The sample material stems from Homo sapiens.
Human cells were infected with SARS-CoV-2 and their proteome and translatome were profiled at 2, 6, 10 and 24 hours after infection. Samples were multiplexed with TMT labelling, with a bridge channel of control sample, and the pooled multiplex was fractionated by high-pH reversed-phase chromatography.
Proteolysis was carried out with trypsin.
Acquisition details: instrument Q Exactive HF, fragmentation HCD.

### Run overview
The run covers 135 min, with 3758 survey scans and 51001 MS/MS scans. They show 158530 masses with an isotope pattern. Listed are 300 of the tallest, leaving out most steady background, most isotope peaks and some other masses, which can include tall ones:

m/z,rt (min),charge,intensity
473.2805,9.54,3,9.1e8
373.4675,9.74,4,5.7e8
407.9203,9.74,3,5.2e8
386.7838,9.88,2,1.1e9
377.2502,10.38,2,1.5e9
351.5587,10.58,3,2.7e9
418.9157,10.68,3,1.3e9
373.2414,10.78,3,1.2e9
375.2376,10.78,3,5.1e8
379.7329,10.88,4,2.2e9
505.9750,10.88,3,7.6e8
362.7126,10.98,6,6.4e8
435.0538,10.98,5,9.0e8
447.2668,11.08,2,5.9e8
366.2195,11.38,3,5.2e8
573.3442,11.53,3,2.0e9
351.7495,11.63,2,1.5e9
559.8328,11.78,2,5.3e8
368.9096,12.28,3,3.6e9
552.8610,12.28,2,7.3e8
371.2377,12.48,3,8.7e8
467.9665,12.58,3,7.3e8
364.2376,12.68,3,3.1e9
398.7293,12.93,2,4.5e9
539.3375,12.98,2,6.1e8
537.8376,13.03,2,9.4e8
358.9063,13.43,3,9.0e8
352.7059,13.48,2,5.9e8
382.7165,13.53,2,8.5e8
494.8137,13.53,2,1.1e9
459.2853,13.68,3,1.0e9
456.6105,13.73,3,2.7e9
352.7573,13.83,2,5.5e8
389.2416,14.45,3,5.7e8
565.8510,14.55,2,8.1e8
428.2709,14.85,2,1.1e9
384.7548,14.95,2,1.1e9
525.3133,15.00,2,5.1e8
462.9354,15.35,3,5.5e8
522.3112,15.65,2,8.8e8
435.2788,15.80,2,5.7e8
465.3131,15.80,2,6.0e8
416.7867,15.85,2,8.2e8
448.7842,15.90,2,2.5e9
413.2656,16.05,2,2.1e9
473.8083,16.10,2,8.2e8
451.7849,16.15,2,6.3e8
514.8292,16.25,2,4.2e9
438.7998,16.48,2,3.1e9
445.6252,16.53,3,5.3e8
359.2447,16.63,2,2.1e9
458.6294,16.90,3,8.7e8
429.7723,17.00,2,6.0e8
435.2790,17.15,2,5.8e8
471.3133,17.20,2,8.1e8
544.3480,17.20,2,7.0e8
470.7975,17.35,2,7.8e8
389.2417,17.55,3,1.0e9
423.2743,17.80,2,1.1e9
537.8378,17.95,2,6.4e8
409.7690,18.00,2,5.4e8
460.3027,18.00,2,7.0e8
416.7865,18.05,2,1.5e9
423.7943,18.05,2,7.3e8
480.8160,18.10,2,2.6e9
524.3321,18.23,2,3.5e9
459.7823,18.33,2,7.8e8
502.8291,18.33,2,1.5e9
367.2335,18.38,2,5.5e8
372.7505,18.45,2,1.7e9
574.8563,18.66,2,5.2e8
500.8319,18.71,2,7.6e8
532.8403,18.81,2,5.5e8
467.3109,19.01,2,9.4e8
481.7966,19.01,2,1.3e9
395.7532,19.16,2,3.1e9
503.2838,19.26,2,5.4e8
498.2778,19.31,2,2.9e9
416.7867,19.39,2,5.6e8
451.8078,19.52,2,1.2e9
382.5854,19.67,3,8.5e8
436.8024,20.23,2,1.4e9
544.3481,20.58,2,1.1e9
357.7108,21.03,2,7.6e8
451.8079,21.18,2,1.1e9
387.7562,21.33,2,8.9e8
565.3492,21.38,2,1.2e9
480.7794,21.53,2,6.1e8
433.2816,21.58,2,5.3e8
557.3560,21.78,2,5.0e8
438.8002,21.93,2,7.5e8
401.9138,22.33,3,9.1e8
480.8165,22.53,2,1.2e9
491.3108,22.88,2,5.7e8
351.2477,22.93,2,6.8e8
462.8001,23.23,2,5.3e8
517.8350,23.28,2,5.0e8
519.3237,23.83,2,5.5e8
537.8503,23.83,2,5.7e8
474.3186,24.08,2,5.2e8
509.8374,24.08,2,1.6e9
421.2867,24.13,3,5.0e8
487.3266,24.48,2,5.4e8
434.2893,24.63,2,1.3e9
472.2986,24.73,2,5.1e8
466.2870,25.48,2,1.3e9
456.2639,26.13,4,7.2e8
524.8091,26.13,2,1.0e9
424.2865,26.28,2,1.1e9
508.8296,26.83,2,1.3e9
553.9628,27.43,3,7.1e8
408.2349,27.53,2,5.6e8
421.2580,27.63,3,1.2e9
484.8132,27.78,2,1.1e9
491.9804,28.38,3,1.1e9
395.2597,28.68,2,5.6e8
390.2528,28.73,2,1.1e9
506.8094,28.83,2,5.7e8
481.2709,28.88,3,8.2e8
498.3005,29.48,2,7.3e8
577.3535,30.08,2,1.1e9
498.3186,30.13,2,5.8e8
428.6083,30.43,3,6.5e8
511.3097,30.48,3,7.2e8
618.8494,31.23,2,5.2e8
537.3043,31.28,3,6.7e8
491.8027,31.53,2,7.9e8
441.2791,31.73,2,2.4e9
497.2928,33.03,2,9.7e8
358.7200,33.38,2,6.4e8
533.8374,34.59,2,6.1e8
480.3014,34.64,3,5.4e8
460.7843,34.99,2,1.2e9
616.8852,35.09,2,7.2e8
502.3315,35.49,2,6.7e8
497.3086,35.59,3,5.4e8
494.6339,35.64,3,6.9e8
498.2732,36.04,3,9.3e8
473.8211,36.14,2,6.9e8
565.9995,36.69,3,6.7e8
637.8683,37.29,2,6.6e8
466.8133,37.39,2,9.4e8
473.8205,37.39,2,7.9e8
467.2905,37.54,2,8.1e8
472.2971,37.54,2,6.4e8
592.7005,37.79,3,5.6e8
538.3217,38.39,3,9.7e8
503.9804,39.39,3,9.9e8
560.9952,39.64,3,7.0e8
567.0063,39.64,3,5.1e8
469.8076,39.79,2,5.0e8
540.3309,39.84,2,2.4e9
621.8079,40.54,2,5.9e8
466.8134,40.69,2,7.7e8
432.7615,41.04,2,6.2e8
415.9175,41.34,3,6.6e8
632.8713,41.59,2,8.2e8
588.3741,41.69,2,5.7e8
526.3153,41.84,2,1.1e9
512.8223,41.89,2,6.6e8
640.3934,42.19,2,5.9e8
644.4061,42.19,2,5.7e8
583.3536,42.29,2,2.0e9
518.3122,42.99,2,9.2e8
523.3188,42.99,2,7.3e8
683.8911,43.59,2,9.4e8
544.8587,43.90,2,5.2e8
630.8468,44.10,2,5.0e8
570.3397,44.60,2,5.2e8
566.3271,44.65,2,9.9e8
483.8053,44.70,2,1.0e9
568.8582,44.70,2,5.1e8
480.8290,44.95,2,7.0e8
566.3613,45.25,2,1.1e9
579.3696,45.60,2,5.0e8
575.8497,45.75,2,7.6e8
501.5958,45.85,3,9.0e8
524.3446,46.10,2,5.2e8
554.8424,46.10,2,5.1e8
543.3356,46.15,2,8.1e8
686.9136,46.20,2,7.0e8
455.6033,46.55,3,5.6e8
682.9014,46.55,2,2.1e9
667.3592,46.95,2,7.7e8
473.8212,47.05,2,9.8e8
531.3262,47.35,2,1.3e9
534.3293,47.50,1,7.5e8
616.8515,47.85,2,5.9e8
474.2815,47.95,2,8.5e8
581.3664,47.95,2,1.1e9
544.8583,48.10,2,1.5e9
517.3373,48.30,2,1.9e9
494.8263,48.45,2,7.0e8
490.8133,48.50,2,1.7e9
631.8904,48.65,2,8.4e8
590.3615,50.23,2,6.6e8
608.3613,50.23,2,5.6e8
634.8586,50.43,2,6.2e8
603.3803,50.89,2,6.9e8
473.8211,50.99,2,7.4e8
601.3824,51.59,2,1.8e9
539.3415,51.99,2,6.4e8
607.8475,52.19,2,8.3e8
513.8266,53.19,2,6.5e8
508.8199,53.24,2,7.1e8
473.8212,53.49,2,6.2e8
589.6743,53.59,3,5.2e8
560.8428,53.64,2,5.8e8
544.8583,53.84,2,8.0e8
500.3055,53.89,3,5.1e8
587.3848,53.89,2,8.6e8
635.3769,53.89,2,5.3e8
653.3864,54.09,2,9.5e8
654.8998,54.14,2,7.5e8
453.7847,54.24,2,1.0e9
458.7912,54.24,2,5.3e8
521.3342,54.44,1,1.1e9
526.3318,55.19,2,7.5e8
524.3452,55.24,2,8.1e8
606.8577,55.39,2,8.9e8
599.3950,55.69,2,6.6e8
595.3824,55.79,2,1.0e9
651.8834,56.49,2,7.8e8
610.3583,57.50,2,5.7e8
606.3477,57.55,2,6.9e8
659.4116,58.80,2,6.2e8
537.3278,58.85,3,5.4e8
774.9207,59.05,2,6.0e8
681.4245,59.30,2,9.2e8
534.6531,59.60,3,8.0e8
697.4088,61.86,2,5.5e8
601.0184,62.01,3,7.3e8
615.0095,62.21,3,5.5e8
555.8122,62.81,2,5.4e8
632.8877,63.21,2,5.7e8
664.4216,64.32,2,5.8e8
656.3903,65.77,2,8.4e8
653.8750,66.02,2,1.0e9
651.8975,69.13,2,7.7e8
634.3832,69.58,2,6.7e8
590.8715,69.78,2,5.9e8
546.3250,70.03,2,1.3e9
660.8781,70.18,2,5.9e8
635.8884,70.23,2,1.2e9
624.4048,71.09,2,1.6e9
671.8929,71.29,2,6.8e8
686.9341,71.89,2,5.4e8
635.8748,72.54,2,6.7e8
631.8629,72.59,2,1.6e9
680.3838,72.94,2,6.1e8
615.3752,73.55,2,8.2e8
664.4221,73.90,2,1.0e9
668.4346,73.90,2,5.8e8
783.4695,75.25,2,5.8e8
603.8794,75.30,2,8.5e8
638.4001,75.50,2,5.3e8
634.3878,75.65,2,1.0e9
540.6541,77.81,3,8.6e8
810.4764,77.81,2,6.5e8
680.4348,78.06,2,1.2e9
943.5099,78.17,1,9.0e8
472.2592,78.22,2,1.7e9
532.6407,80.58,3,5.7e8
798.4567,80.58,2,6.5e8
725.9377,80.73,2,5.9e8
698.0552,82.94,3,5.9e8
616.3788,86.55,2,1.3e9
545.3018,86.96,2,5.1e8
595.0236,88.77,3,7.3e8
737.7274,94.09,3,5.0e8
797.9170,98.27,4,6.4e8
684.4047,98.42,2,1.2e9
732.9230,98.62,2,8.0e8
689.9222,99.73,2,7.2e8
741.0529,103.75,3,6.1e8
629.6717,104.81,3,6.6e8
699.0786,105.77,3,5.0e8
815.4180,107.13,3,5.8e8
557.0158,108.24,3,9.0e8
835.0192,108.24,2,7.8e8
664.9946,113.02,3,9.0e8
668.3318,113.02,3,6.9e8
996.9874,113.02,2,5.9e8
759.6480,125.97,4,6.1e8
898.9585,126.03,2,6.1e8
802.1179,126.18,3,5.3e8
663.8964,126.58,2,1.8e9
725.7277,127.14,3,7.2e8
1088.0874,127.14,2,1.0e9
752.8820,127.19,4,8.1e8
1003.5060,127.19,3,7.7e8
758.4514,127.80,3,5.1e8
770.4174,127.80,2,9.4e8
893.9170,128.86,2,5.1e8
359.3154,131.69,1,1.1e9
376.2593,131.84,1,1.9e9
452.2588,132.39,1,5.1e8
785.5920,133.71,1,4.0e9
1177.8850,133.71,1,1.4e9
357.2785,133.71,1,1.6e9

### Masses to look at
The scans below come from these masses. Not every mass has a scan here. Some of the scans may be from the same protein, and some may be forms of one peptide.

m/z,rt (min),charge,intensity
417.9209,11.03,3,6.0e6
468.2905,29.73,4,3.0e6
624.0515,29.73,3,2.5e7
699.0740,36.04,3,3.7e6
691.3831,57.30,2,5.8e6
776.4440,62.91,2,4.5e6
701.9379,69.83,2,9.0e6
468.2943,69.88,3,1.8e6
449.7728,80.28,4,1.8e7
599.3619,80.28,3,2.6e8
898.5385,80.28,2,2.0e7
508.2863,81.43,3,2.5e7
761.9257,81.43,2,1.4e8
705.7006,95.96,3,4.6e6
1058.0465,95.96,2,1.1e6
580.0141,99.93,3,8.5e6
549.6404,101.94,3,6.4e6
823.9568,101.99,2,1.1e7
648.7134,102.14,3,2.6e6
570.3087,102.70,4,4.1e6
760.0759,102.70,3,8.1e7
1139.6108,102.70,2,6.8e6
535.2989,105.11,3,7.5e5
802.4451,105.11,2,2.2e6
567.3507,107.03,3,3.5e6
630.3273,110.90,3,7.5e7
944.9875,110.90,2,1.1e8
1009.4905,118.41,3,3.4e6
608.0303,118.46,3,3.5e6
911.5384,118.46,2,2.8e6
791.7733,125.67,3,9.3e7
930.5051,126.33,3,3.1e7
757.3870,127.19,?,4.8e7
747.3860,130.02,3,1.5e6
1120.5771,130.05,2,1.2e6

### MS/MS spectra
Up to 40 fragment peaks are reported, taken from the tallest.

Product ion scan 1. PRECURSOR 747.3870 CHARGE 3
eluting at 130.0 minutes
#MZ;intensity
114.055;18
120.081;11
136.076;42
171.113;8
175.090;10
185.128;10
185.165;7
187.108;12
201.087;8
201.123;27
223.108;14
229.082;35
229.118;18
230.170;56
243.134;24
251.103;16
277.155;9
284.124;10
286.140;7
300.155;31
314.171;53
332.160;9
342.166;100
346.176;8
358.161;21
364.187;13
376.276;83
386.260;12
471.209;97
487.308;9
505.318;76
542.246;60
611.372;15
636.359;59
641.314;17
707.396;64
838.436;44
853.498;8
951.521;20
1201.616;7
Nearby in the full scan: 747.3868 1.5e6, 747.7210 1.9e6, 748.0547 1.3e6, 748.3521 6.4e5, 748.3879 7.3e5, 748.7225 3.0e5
What it could be: {"(ac)-ADLEAVLADVSYLMAMEK(tmt)": 0.99}
From: Beta-adrenergic receptor kinase 1 (GRK2, P25098) (or a close relative)
Fragment annotation: y1 376.28; y2 505.32; y3 636.36; y4 707.40; y5 838.44; y6 951.52; y8 1201.62; b1 114.06; b2 229.08; b3 342.17; b4 471.21; b5 542.25; b6 641.31; y2-H2O 487.31; a2 201.09; a3 314.17; AV internal 171.11; LA internal 185.13; VS internal 187.11; DL-CO internal 201.12; SY-CO internal 223.11; DL internal 229.12; LE internal 243.13; SY internal 251.10; YL internal 277.16; ADV internal 286.14; EAV internal 300.16; SYL-H2O internal 346.18; DLE internal 358.16; SYL internal 364.19; Y immonium 136.08; intact tag 230.17

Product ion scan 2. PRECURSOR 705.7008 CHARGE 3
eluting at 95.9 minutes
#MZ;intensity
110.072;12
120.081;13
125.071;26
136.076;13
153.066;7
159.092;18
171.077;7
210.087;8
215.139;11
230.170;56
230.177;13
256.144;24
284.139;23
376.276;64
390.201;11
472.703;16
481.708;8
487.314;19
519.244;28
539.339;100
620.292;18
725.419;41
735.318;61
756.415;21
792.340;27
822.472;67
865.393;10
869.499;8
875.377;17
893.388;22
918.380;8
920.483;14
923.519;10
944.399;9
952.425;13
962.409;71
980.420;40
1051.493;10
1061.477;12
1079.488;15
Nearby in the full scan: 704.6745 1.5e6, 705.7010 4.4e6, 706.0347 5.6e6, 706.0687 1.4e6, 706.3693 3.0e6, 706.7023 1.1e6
What it could be: {"(tmt)-C(cam)ETDGTSVLTPWYK(tmt)": 0.99}
From: Nuclear cap-binding protein subunit 1 (NCBP1, Q09161)
Fragment annotation: y1 376.28; y2 539.34; y3 725.42; y4 822.47; y5 923.52; b1 390.20; b2 519.24; b3 620.29; b4 735.32; b5 792.34; b6 893.39; b7 980.42; b8 1079.49; b6-H2O 875.38; b7-H2O 962.41; b8-H2O 1061.48; a6 865.39; a7 952.43; a8 1051.49; LT internal 215.14; PW-CO internal 256.14; PW internal 284.14; Y immonium 136.08; W immonium 159.09; intact tag 230.17

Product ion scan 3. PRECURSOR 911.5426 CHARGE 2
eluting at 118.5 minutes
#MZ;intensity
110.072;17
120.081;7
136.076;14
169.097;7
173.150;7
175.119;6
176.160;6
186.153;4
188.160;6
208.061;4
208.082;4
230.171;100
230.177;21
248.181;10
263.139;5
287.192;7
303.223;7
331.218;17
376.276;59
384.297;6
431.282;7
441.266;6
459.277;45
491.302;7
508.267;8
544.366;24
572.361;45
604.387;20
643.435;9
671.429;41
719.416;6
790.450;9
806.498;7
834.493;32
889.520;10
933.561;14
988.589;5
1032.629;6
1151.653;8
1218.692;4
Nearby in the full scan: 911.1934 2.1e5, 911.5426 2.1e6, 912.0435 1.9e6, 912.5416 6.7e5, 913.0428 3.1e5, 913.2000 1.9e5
What it could be: {"(tmt)-TQLVYVVADLDK(tmt)": 0.99}
From: Conserved oligomeric Golgi complex subunit 2 (COG2, Q14746)
Fragment annotation: y1 376.28; y2 491.30; y3 604.39; y4 719.42; y5 790.45; y6 889.52; y7 988.59; y8 1151.65; b1 331.22; b2 459.28; b3 572.36; b4 671.43; b5 834.49; b6 933.56; b7 1032.63; b9 1218.69; b2-H2O 441.27; a1 303.22; a2 431.28; a3 544.37; a4 643.44; a5 806.50; VY internal 263.14; Y immonium 136.08; intact tag 230.17

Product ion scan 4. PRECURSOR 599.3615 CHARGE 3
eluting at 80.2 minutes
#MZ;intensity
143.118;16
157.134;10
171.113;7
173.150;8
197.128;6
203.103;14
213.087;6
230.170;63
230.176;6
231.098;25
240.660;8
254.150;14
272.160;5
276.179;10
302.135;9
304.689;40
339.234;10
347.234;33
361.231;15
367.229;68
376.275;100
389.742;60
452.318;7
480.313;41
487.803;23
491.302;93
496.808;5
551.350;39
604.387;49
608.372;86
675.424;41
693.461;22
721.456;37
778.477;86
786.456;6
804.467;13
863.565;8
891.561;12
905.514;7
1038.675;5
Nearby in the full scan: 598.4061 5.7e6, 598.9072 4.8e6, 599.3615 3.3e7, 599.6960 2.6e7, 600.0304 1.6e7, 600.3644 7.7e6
What it could be: {"(tmt)-HLAGLGLTEAIDK(tmt)": 0.99}
From: Serpin H1 (SERPINH1, P50454)
Fragment annotation: y1 376.28; y2 491.30; y3 604.39; y4 675.42; y5 804.47; y6 905.51; b1 367.23; b2 480.31; b2++ 240.66; b3 551.35; b3++ 276.18; b4 608.37; b4++ 304.69; b5 721.46; b5++ 361.23; b6 778.48; b6++ 389.74; b7 891.56; b8++ 496.81; y5-H2O 786.46; b8-H2O++ 487.80; a1 339.23; a2 452.32; a5 693.46; a7 863.57; GL-CO internal 143.12; GL internal 171.11; TE-CO internal 203.10; TE-H2O internal 213.09; TE internal 231.10; GLT-H2O internal 254.15; GLT internal 272.16; TEA internal 302.14; intact tag 230.17

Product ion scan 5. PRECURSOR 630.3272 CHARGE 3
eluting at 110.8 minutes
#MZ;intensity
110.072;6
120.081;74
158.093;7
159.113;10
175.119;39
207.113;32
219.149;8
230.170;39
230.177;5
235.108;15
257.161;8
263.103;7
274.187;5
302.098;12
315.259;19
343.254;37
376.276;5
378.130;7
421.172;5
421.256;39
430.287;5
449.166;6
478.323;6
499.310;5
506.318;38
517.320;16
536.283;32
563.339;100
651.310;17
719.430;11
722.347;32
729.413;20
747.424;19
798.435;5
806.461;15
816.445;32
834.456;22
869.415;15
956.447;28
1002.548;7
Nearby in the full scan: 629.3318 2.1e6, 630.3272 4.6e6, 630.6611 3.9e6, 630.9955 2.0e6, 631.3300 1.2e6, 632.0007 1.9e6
What it could be: {"(tmt)-LYGPSSVSFADDFVR": 0.99}
From: Serpin H1 (SERPINH1, P50454)
Fragment annotation: y1 175.12; y2 274.19; y3 421.26; y4 536.28; y5 651.31; y6 722.35; y7 869.42; y8 956.45; b1 343.25; b2 506.32; b3 563.34; b5 747.42; b6 834.46; y1-NH3 158.09; y2-NH3 257.16; b5-H2O 729.41; b6-H2O 816.45; b8-H2O 1002.55; a1 315.26; a2 478.32; a5 719.43; a6 806.46; SF-CO internal 207.11; SF internal 235.11; DF internal 263.10; ADD internal 302.10; DDF internal 378.13; SFAD internal 421.17; FADD internal 449.17; F immonium 120.08; intact tag 230.17

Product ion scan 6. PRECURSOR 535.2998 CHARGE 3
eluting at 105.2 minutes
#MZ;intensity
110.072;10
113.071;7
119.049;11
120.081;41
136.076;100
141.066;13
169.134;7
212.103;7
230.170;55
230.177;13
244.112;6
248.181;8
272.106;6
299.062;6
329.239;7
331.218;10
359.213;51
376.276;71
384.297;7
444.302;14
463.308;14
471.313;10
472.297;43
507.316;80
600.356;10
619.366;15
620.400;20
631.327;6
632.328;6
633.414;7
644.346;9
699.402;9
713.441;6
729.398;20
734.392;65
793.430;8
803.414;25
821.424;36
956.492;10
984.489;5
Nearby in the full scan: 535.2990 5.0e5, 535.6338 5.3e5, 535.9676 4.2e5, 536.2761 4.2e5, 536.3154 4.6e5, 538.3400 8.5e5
What it could be: {"(tmt)-EIFDSYIMK(tmt)": 0.99}
From: Beta-adrenergic receptor kinase 1 (GRK2, P25098)
Fragment annotation: y1 376.28; y2 507.32; y3 620.40; b1 359.21; b2 472.30; b3 619.37; b4 734.39; b5 821.42; b6 984.49; b5-H2O 803.41; a1 331.22; a2 444.30; a5 793.43; a6 956.49; F immonium 120.08; Y immonium 136.08; intact tag 230.17

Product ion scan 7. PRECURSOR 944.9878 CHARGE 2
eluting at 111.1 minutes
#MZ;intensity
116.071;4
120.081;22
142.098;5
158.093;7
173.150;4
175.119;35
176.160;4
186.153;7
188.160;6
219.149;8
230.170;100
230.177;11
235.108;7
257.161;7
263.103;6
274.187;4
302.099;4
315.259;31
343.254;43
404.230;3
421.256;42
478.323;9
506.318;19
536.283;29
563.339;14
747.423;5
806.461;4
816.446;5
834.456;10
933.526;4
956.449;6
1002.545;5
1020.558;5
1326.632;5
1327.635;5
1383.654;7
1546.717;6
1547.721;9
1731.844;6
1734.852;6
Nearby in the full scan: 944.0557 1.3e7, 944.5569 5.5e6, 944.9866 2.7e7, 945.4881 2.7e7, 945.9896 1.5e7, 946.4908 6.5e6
The same neutral mass as scan 5, in a different charge state and at about the same time. Recurring here: scan 5's b3, b5, b6, y1, y2, y3, y4 and y8.
What it could be: {"(tmt)-LYGPSSVSFADDFVR": 0.99}
From: Serpin H1 (SERPINH1, P50454)
Fragment annotation: y1 175.12; y2 274.19; y3 421.26; y4 536.28; y8 956.45; y12 1326.63; y13 1383.65; y14 1546.72; b1 343.25; b2 506.32; b3 563.34; b5 747.42; b6 834.46; b7 933.53; b8 1020.56; y1-NH3 158.09; y2-NH3 257.16; y3-NH3 404.23; b6-H2O 816.45; b8-H2O 1002.55; a1 315.26; a2 478.32; a6 806.46; SF internal 235.11; DF internal 263.10; ADD internal 302.10; F immonium 120.08; intact tag 230.17; y12 isotope 1327.64; y14 isotope 1547.72

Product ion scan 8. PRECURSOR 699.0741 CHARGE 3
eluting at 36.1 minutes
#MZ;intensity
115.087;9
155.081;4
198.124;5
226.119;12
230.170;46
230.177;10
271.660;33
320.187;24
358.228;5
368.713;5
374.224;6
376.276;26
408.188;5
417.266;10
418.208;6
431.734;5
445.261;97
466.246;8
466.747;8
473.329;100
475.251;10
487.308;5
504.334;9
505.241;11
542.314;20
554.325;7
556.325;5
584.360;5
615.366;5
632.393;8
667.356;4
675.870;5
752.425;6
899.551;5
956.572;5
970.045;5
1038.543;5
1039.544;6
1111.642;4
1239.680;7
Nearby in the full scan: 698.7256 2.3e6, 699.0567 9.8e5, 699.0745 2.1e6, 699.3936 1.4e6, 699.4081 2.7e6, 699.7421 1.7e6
What it could be: {"(tmt)-QGRPTLQEGPGLQQK(tmt)": 0.99}
From: TBC1 domain family member 22A (TBC1D22A, Q8WUA7)
Fragment annotation: y1 376.28; y2 504.33; y3 632.39; y6 899.55; y7 956.57; b1 358.23; b11++ 675.87; y2-NH3 487.31; y3-NH3 615.37; b3-NH3 554.33; b5-NH3 752.43; b11-NH3++ 667.36; intact tag 230.17

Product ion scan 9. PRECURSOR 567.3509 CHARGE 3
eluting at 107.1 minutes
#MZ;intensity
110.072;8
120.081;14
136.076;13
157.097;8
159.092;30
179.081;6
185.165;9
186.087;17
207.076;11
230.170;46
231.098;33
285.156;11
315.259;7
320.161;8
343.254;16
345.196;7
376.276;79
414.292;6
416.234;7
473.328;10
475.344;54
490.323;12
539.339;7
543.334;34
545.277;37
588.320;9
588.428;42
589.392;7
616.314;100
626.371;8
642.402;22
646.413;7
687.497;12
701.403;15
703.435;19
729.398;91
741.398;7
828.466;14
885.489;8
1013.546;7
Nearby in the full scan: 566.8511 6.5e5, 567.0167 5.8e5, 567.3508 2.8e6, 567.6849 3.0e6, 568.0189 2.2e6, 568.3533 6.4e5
What it could be: {"(tmt)-DAEALVGQVLVK(tmt)": 0.99}
From: Conserved oligomeric Golgi complex subunit 2 (COG2, Q14746)
Fragment annotation: y1 376.28; y2 475.34; y3 588.43; y4 687.50; b1 345.20; b2 416.23; b3 545.28; b4 616.31; b5 729.40; b6 828.47; b7 885.49; b8 1013.55; a4 588.32; a5 701.40; VG internal 157.10; GQ internal 186.09; VGQ internal 285.16; intact tag 230.17

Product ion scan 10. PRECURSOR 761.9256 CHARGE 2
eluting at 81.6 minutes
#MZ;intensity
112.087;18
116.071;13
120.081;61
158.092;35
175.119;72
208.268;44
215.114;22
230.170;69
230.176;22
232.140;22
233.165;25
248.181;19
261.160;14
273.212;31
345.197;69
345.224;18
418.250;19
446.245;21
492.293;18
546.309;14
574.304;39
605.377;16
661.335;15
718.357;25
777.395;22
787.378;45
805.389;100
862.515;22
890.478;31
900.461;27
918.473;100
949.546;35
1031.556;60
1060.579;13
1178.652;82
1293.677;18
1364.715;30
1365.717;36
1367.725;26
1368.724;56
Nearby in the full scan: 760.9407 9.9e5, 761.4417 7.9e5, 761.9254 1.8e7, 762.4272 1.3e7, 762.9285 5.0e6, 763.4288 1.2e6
What it could be: {"(tmt)-DTQSGSLLFIGR": 0.99}
From: Serpin H1 (SERPINH1, P50454)
Fragment annotation: y1 175.12; y2 232.14; y3 345.22; y4 492.29; y5 605.38; y8 862.52; y9 949.55; y11 1178.65; b1 345.20; b2 446.25; b3 574.30; b4 661.34; b5 718.36; b6 805.39; b7 918.47; b8 1031.56; y1-NH3 158.09; y2-NH3 215.11; y10-NH3 1060.58; b6-H2O 787.38; b7-H2O 900.46; a2 418.25; a3 546.31; a6 777.40; a7 890.48; LF-CO internal 233.17; LF internal 261.16; R-NH3 immonium 112.09; F immonium 120.08; intact tag 230.17

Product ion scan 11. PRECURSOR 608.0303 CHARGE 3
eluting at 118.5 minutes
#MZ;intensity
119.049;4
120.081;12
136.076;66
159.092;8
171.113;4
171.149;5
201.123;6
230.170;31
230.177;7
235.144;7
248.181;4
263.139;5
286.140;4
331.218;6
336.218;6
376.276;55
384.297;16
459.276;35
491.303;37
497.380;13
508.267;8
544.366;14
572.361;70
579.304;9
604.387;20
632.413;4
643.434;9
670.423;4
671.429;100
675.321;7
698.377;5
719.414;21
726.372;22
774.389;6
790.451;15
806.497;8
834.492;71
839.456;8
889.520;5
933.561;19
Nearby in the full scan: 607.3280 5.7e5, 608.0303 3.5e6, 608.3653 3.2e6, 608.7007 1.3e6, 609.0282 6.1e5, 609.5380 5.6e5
The same neutral mass as scan 3, at another charge and at about the same time. Recurring here: scan 3's b5, b6, y1, y2, y3, y4, y5 and y6.
What it could be: {"(tmt)-TQLVYVVADLDK(tmt)": 0.99}
From: Conserved oligomeric Golgi complex subunit 2 (COG2, Q14746)
Fragment annotation: y1 376.28; y2 491.30; y3 604.39; y4 719.41; y5 790.45; y6 889.52; b1 331.22; b2 459.28; b3 572.36; b4 671.43; b5 834.49; b6 933.56; a3 544.37; a4 643.43; a5 806.50; VA internal 171.11; VY-CO internal 235.14; VY internal 263.14; VAD internal 286.14; Y immonium 136.08; intact tag 230.17

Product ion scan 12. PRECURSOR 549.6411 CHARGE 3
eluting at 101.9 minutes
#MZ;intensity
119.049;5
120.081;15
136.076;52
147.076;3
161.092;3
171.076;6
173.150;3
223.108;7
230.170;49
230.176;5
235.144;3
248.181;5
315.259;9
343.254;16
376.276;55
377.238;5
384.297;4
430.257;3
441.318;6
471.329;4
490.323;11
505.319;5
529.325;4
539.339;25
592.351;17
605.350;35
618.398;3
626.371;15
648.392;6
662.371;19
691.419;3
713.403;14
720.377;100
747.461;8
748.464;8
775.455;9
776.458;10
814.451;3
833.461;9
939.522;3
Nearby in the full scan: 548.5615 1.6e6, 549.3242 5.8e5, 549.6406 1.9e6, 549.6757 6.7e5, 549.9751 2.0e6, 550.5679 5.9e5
What it could be: {"(tmt)-LFDDLTSSYK(tmt)": 0.99}
From: Serine/threonine-protein phosphatase 2A 56 kDa regulatory subunit alpha isoform (PPP2R5A, Q15172)
Fragment annotation: y1 376.28; y2 539.34; y3 626.37; y4 713.40; y5 814.45; b1 343.25; b2 490.32; b3 605.35; b4 720.38; b5 833.46; a1 315.26; F immonium 120.08; Y immonium 136.08; intact tag 230.17

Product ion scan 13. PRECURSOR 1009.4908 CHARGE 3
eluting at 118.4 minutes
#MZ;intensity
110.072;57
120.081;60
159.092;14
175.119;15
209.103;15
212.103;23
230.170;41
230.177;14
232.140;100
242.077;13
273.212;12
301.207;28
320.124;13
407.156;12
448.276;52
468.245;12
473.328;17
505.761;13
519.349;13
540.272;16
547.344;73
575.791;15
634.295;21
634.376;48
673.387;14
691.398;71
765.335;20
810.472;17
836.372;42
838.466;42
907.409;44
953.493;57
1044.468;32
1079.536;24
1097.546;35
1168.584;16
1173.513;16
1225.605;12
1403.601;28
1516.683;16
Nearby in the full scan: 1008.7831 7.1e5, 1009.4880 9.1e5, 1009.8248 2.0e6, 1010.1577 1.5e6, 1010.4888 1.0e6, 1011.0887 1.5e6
What it could be: {"(tmt)-AFVSGFDGSAGTAIITEEHAAMWTDGR": 0.99}
From: Xaa-Pro aminopeptidase 1 (XPNPEP1, Q9NQW7)
Fragment annotation: y1 175.12; y2 232.14; y5 634.30; y6 765.34; y7 836.37; y8 907.41; y9 1044.47; y10 1173.51; y12 1403.60; y13 1516.68; b1 301.21; b2 448.28; b3 547.34; b4 634.38; b5 691.40; b6 838.47; b7 953.49; b9 1097.55; b10 1168.58; b11 1225.61; b5-H2O 673.39; b9-H2O 1079.54; a1 273.21; a3 519.35; a6 810.47; HA internal 209.10; GFD internal 320.12; SGFD internal 407.16; H immonium 110.07; F immonium 120.08; W immonium 159.09; intact tag 230.17

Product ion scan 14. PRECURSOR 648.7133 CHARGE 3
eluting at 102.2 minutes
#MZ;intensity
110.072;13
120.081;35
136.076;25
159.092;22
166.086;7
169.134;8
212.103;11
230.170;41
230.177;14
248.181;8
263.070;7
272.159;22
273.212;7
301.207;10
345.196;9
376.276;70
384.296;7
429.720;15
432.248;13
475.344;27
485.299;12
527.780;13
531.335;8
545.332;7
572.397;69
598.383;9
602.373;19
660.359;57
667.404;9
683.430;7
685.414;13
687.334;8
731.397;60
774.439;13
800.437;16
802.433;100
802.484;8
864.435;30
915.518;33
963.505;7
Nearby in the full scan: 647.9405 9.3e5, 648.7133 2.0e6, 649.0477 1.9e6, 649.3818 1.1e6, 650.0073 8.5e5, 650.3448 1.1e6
What it could be: {"(tmt)-AMLDAALVQTEPVK(tmt)": 0.99}
From: Pleckstrin homology domain-containing family A member 5 (PLEKHA5, Q9HAU0)
Fragment annotation: y1 376.28; y2 475.34; y3 572.40; y5 802.48; b1 301.21; b2 432.25; b3 545.33; b4 660.36; b5 731.40; b6 802.43; b7 915.52; y4-H2O 683.43; a1 273.21; a6 774.44; intact tag 230.17

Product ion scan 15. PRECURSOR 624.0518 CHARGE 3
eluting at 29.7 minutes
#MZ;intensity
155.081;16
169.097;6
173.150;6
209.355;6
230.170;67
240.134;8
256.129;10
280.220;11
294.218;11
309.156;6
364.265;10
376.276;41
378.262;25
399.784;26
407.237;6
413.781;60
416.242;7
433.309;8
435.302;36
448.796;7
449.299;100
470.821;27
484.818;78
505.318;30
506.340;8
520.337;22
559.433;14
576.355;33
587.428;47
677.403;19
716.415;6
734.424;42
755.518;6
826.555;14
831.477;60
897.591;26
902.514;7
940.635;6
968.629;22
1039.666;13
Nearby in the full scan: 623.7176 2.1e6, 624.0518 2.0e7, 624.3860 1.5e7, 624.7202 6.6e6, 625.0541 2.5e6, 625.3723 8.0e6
What it could be: {"(tmt)-K(tmt)PAAAAAPGTAEK(tmt)": 0.99}
From: Serpin H1 (SERPINH1, P50454)
Fragment annotation: y1 376.28; y2 505.32; y3 576.36; y4 677.40; y5 734.42; y6 831.48; y6++ 416.24; y7 902.51; b1 587.43; b1++ 294.22; b3 755.52; b3++ 378.26; b4 826.56; b4++ 413.78; b5 897.59; b5++ 449.30; b6 968.63; b6++ 484.82; b7 1039.67; b7++ 520.34; y5-H2O 716.42; y6-H2O++ 407.24; a1 559.43; a6 940.64; PG internal 155.08; PA internal 169.10; PAA internal 240.13; PGT internal 256.13; intact tag 230.17

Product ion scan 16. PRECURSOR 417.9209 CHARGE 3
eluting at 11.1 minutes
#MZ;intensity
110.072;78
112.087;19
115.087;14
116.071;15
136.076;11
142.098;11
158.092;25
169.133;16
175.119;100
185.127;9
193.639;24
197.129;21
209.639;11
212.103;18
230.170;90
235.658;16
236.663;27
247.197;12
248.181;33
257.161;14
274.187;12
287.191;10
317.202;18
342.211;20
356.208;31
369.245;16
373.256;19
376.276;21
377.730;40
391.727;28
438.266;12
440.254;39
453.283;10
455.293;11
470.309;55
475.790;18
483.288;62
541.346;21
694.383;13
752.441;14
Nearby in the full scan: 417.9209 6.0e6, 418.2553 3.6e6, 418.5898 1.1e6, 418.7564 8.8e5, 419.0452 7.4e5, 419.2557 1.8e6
What it could be: {"(tmt)-RNPNAPVVR": 0.99}
From: Pleckstrin homology domain-containing family A member 5 (PLEKHA5, Q9HAU0)
Fragment annotation: y1 175.12; y2 274.19; y3 373.26; y4 470.31; y4++ 235.66; y5 541.35; y7 752.44; b1++ 193.64; b4++ 356.21; b5++ 391.73; b6++ 440.25; y1-NH3 158.09; y2-NH3 257.16; y4-NH3 453.28; b2-NH3 483.29; b4-NH3 694.38; PV-CO internal 169.13; PV internal 197.13; NP internal 212.10; R-NH3 immonium 112.09; intact tag 230.17

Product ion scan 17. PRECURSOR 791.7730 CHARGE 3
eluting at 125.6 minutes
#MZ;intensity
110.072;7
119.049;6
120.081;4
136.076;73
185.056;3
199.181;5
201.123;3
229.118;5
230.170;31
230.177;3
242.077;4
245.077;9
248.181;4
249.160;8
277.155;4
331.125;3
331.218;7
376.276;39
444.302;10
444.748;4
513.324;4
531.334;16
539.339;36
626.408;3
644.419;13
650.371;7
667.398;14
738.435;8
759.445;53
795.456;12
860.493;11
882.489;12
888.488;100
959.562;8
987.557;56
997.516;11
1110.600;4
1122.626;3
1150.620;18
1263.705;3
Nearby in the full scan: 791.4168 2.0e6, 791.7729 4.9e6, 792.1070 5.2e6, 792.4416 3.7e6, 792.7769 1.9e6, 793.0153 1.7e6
What it could be: {"(tmt)-TLSLDEVYLIDSGAQYK(tmt)": 0.99}
From: Xaa-Pro aminopeptidase 1 (XPNPEP1, Q9NQW7)
Fragment annotation: y1 376.28; y2 539.34; y3 667.40; y4 738.44; y5 795.46; y6 882.49; y7 997.52; y8 1110.60; b1 331.22; b2 444.30; b3 531.33; b4 644.42; b5 759.45; b6 888.49; b7 987.56; b8 1150.62; b9 1263.71; y3-NH3 650.37; b3-H2O 513.32; b4-H2O 626.41; a6 860.49; a7 959.56; a8 1122.63; LS internal 201.12; LD internal 229.12; DE internal 245.08; YL-CO internal 249.16; YL internal 277.16; DSGA internal 331.13; Y immonium 136.08; intact tag 230.17

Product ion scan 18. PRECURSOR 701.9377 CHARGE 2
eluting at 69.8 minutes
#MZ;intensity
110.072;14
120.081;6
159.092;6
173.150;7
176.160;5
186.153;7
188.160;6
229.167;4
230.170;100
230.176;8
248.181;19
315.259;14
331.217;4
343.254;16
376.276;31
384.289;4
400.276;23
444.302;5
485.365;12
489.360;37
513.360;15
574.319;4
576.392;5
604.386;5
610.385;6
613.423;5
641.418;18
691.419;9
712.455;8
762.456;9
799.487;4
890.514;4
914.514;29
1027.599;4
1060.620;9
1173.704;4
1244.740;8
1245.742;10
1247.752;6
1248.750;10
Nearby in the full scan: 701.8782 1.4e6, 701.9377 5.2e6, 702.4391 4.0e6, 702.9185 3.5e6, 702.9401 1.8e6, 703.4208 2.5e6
What it could be: {"(tmt)-LGLQASDIK(tmt)": 0.99}
From: Conserved oligomeric Golgi complex subunit 2 (COG2, Q14746)
Fragment annotation: y1 376.28; y2 489.36; y3 604.39; y4 691.42; y5 762.46; y6 890.51; y8 1060.62; b1 343.25; b2 400.28; b3 513.36; b4 641.42; b5 712.46; b6 799.49; b7 914.51; b8 1027.60; a1 315.26; a3 485.37; a4 613.42; intact tag 230.17

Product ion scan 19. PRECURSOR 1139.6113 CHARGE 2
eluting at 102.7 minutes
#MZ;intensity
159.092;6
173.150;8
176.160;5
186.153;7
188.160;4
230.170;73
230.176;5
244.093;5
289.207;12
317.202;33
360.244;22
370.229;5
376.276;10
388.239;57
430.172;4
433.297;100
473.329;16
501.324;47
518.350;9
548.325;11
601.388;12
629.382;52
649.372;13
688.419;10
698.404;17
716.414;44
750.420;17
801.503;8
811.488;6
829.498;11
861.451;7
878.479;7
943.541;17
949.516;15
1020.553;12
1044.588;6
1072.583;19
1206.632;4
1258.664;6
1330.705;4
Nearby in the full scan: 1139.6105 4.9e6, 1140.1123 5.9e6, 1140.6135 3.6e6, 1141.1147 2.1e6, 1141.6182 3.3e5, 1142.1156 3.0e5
What it could be: {"(tmt)-SALQSINEWAAQTTDGK(tmt)": 0.99}
From: Serpin H1 (SERPINH1, P50454)
Fragment annotation: y1 376.28; y2 433.30; y3 548.33; y4 649.37; y5 750.42; y6 878.48; y7 949.52; y8 1020.55; y9 1206.63; b1 317.20; b2 388.24; b3 501.32; b4 629.38; b5 716.41; b6 829.50; b7 943.54; b8 1072.58; b9 1258.66; y6-NH3 861.45; b2-H2O 370.23; b5-H2O 698.40; b6-H2O 811.49; a1 289.21; a2 360.24; a3 473.33; a4 601.39; a5 688.42; a6 801.50; a8 1044.59; NE internal 244.09; NEW internal 430.17; W immonium 159.09; intact tag 230.17

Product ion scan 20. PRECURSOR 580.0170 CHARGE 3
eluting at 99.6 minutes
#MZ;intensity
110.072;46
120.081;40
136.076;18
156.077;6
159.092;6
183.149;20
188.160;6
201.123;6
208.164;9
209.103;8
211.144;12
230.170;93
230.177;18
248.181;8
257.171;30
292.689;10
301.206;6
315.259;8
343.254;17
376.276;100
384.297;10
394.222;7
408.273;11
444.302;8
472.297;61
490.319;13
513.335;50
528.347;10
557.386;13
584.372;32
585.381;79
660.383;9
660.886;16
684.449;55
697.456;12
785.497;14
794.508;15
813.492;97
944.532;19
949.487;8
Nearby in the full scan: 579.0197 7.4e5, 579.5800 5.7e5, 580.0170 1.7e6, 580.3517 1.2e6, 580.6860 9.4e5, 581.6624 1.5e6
What it could be: {"(tmt)-LQ(deam)IVEMPLAHK(tmt)": 0.99}
From: Serpin H1 (SERPINH1, P50454)
Fragment annotation: y1 376.28; y2 513.34; y2++ 257.17; y3 584.37; y3++ 292.69; y4 697.46; y5 794.51; b1 343.25; b2 472.30; b3 585.38; b4 684.45; b5 813.49; b6 944.53; a1 315.26; a2 444.30; a3 557.39; a5 785.50; PL-CO internal 183.15; AH internal 209.10; PL internal 211.14; H immonium 110.07; intact tag 230.17

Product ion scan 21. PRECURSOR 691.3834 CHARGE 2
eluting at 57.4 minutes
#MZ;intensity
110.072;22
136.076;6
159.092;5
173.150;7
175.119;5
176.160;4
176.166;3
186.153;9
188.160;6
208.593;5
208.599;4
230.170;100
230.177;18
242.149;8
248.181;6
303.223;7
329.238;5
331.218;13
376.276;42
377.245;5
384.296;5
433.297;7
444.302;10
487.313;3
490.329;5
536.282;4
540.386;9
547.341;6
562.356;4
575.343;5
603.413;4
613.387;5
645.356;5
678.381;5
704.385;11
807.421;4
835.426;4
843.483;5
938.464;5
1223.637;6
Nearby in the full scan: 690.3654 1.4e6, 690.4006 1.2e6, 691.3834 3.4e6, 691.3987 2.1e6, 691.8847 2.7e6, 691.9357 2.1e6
What it could be: {"(tmt)-TLMEMNGK(tmt)": 0.99}
From: Serine/threonine-protein phosphatase 2A 56 kDa regulatory subunit alpha isoform (PPP2R5A, Q15172)
Fragment annotation: y1 376.28; y2 433.30; y3 547.34; y4 678.38; y5 807.42; y6 938.46; b1 331.22; b2 444.30; b3 575.34; b4 704.39; b5 835.43; a1 303.22; intact tag 230.17

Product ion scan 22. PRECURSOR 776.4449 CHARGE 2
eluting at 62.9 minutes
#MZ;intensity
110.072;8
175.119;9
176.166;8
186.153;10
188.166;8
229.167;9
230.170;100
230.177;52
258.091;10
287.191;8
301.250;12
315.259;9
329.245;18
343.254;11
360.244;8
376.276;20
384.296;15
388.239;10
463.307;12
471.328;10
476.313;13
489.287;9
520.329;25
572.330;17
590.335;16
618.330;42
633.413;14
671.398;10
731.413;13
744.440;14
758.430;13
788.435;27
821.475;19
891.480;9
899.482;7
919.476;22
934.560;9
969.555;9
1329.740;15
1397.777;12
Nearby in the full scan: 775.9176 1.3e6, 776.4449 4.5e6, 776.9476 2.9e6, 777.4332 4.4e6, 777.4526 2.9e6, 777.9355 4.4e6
What it could be: {"(tmt)-GTTEIGMIGSK(tmt)": 0.99}
From: Pleckstrin homology domain-containing family A member 5 (PLEKHA5, Q9HAU0)
Fragment annotation: y1 376.28; y2 463.31; y3 520.33; y4 633.41; y6 821.48; y7 934.56; b1 287.19; b2 388.24; b3 489.29; b4 618.33; b5 731.41; b6 788.44; b7 919.48; a2 360.24; a4 590.34; a7 891.48; intact tag 230.17

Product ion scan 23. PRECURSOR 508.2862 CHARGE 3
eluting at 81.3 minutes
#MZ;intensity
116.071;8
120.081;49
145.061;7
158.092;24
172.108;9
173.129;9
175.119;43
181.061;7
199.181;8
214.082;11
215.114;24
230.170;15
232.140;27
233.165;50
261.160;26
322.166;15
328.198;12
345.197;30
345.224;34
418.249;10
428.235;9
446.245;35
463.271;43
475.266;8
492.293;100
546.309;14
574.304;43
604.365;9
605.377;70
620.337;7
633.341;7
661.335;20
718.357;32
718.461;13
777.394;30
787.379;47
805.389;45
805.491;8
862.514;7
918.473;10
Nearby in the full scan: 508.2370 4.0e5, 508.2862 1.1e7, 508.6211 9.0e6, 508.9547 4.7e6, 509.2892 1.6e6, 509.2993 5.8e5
Same neutral mass as scan 10, at another charge and at about the same time. Recurring here: that scan's b6, b7, y1, y2, y3, y4, y5 and y8.
What it could be: {"(tmt)-DTQSGSLLFIGR": 0.99}
From: Serpin H1 (SERPINH1, P50454)
Fragment annotation: y1 175.12; y2 232.14; y3 345.22; y4 492.29; y5 605.38; y6 718.46; y7 805.49; y8 862.51; b1 345.20; b2 446.25; b3 574.30; b4 661.34; b5 718.36; b6 805.39; b7 918.47; y1-NH3 158.09; y2-NH3 215.11; y3-NH3 328.20; y4-NH3 475.27; b2-H2O 428.24; b6-H2O 787.38; a2 418.25; a3 546.31; a4 633.34; a6 777.39; SG internal 145.06; LF-CO internal 233.17; LF internal 261.16; F immonium 120.08; intact tag 230.17

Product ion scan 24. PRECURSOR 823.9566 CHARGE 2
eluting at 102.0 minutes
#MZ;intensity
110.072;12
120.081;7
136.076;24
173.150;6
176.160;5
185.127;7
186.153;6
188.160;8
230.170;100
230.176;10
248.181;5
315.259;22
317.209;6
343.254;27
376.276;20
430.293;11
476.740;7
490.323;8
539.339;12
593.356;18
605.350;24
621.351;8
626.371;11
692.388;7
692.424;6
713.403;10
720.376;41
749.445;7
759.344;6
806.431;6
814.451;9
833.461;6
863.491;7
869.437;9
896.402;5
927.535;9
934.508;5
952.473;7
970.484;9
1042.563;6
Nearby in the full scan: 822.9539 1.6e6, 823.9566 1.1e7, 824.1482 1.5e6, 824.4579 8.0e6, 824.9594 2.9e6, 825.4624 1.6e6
Same neutral mass as scan 12, in a different charge state and at about the same time. Shared peaks include scan 12's b3, b4, b5, y1, y2, y3, y4 and y5.
What it could be: {"(tmt)-LFDDLTSSYK(tmt)": 0.99}
From: Serine/threonine-protein phosphatase 2A 56 kDa regulatory subunit alpha isoform (PPP2R5A, Q15172)
Fragment annotation: y1 376.28; y2 539.34; y3 626.37; y4 713.40; y5 814.45; y6 927.54; y7 1042.56; b1 343.25; b2 490.32; b3 605.35; b4 720.38; b5 833.46; b6 934.51; a1 315.26; F immonium 120.08; Y immonium 136.08; intact tag 230.17

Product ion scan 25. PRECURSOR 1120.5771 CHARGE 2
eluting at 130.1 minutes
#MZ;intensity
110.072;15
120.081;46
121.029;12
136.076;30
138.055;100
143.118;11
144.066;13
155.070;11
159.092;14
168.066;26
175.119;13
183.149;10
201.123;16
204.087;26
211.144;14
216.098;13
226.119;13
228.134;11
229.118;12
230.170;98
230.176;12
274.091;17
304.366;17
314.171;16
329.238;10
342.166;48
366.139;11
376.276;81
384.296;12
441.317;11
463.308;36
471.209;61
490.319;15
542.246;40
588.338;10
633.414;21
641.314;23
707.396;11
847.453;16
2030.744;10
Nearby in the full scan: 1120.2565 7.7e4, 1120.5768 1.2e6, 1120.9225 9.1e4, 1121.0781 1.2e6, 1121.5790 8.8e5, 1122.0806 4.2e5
Same neutral mass as scan 1, in a different charge state and at about the same time. Recurring here: that scan's b3, b4, b5, b6, y1 and y4.
What it could be: {"(ac)-ADLEAVLADVSYLMAMEK(tmt)": 0.90}
From: Beta-adrenergic receptor kinase 1 (GRK2, P25098) (or a close relative)
Fragment annotation: y1 376.28; y4 707.40; b3 342.17; b4 471.21; b5 542.25; b6 641.31; a3 314.17; Y immonium 136.08; intact tag 230.17

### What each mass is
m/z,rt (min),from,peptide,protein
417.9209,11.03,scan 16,(tmt)-RNPNAPVVR,PLEKHA5
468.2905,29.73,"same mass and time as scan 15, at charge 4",(tmt)-K(tmt)PAAAAAPGTAEK(tmt),SERPINH1
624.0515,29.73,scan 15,(tmt)-K(tmt)PAAAAAPGTAEK(tmt),SERPINH1
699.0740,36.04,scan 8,(tmt)-QGRPTLQEGPGLQQK(tmt),TBC1D22A
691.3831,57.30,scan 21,(tmt)-TLMEMNGK(tmt),PPP2R5A
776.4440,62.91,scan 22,(tmt)-GTTEIGMIGSK(tmt),PLEKHA5
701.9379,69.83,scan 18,(tmt)-LGLQASDIK(tmt),COG2
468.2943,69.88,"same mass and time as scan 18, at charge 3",(tmt)-LGLQASDIK(tmt),COG2
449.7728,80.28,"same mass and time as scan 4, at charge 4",(tmt)-HLAGLGLTEAIDK(tmt),SERPINH1
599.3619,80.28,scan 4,(tmt)-HLAGLGLTEAIDK(tmt),SERPINH1
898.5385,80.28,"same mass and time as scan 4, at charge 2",(tmt)-HLAGLGLTEAIDK(tmt),SERPINH1
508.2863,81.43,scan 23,(tmt)-DTQSGSLLFIGR,SERPINH1
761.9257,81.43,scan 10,(tmt)-DTQSGSLLFIGR,SERPINH1
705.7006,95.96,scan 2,(tmt)-C(cam)ETDGTSVLTPWYK(tmt),NCBP1
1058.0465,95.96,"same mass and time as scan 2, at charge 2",(tmt)-C(cam)ETDGTSVLTPWYK(tmt),NCBP1
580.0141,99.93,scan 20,(tmt)-LQ(deam)IVEMPLAHK(tmt),SERPINH1
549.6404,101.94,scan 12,(tmt)-LFDDLTSSYK(tmt),PPP2R5A
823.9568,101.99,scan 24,(tmt)-LFDDLTSSYK(tmt),PPP2R5A
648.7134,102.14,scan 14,(tmt)-AMLDAALVQTEPVK(tmt),PLEKHA5
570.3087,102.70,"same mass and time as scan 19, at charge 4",(tmt)-SALQSINEWAAQTTDGK(tmt),SERPINH1
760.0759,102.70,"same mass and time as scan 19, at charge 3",(tmt)-SALQSINEWAAQTTDGK(tmt),SERPINH1
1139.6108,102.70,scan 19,(tmt)-SALQSINEWAAQTTDGK(tmt),SERPINH1
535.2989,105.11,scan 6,(tmt)-EIFDSYIMK(tmt),GRK2
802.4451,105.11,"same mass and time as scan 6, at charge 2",(tmt)-EIFDSYIMK(tmt),GRK2
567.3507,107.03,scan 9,(tmt)-DAEALVGQVLVK(tmt),COG2
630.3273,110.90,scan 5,(tmt)-LYGPSSVSFADDFVR,SERPINH1
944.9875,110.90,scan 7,(tmt)-LYGPSSVSFADDFVR,SERPINH1
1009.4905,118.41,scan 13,(tmt)-AFVSGFDGSAGTAIITEEHAAMWTDGR,XPNPEP1
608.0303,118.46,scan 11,(tmt)-TQLVYVVADLDK(tmt),COG2
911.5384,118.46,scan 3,(tmt)-TQLVYVVADLDK(tmt),COG2
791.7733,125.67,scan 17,(tmt)-TLSLDEVYLIDSGAQYK(tmt),XPNPEP1
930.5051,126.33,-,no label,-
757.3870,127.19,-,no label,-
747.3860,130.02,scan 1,(ac)-ADLEAVLADVSYLMAMEK(tmt),GRK2 (or a close relative)
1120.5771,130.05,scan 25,(ac)-ADLEAVLADVSYLMAMEK(tmt),GRK2 (or a close relative)

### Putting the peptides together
- Scans 1, 6 and 25: 2 peptides of Beta-adrenergic receptor kinase 1 (GRK2, P25098). These scans cover residues 2-19 and 107-115 of its 689 residues. 1 of the peptides could also come from a close relative.
- Scans 3, 9, 11 and 18: 3 peptides of Conserved oligomeric Golgi complex subunit 2 (COG2, Q14746). These scans cover residues 242-253, 511-522 and 709-717 of its 738 residues.
- Scans 4, 5, 7, 10, 15, 19, 20 and 23: 6 peptides of Serpin H1 (SERPINH1, P50454). These scans cover residues 23-35, 134-148, 168-184, 253-263, 320-332 and 394-405 of its 418 residues.
- Scans 12, 21 and 24: 2 peptides of Serine/threonine-protein phosphatase 2A 56 kDa regulatory subunit alpha isoform (PPP2R5A, Q15172). These scans cover residues 421-438 of its 486 residues.
- Scans 13 and 17: 2 peptides of Xaa-Pro aminopeptidase 1 (XPNPEP1, Q9NQW7). These scans cover residues 51-77 and 405-421 of its 623 residues.
- Scans 14, 16 and 22: 3 peptides of Pleckstrin homology domain-containing family A member 5 (PLEKHA5, Q9HAU0). These scans cover residues 164-172, 262-275 and 780-790 of its 1116 residues.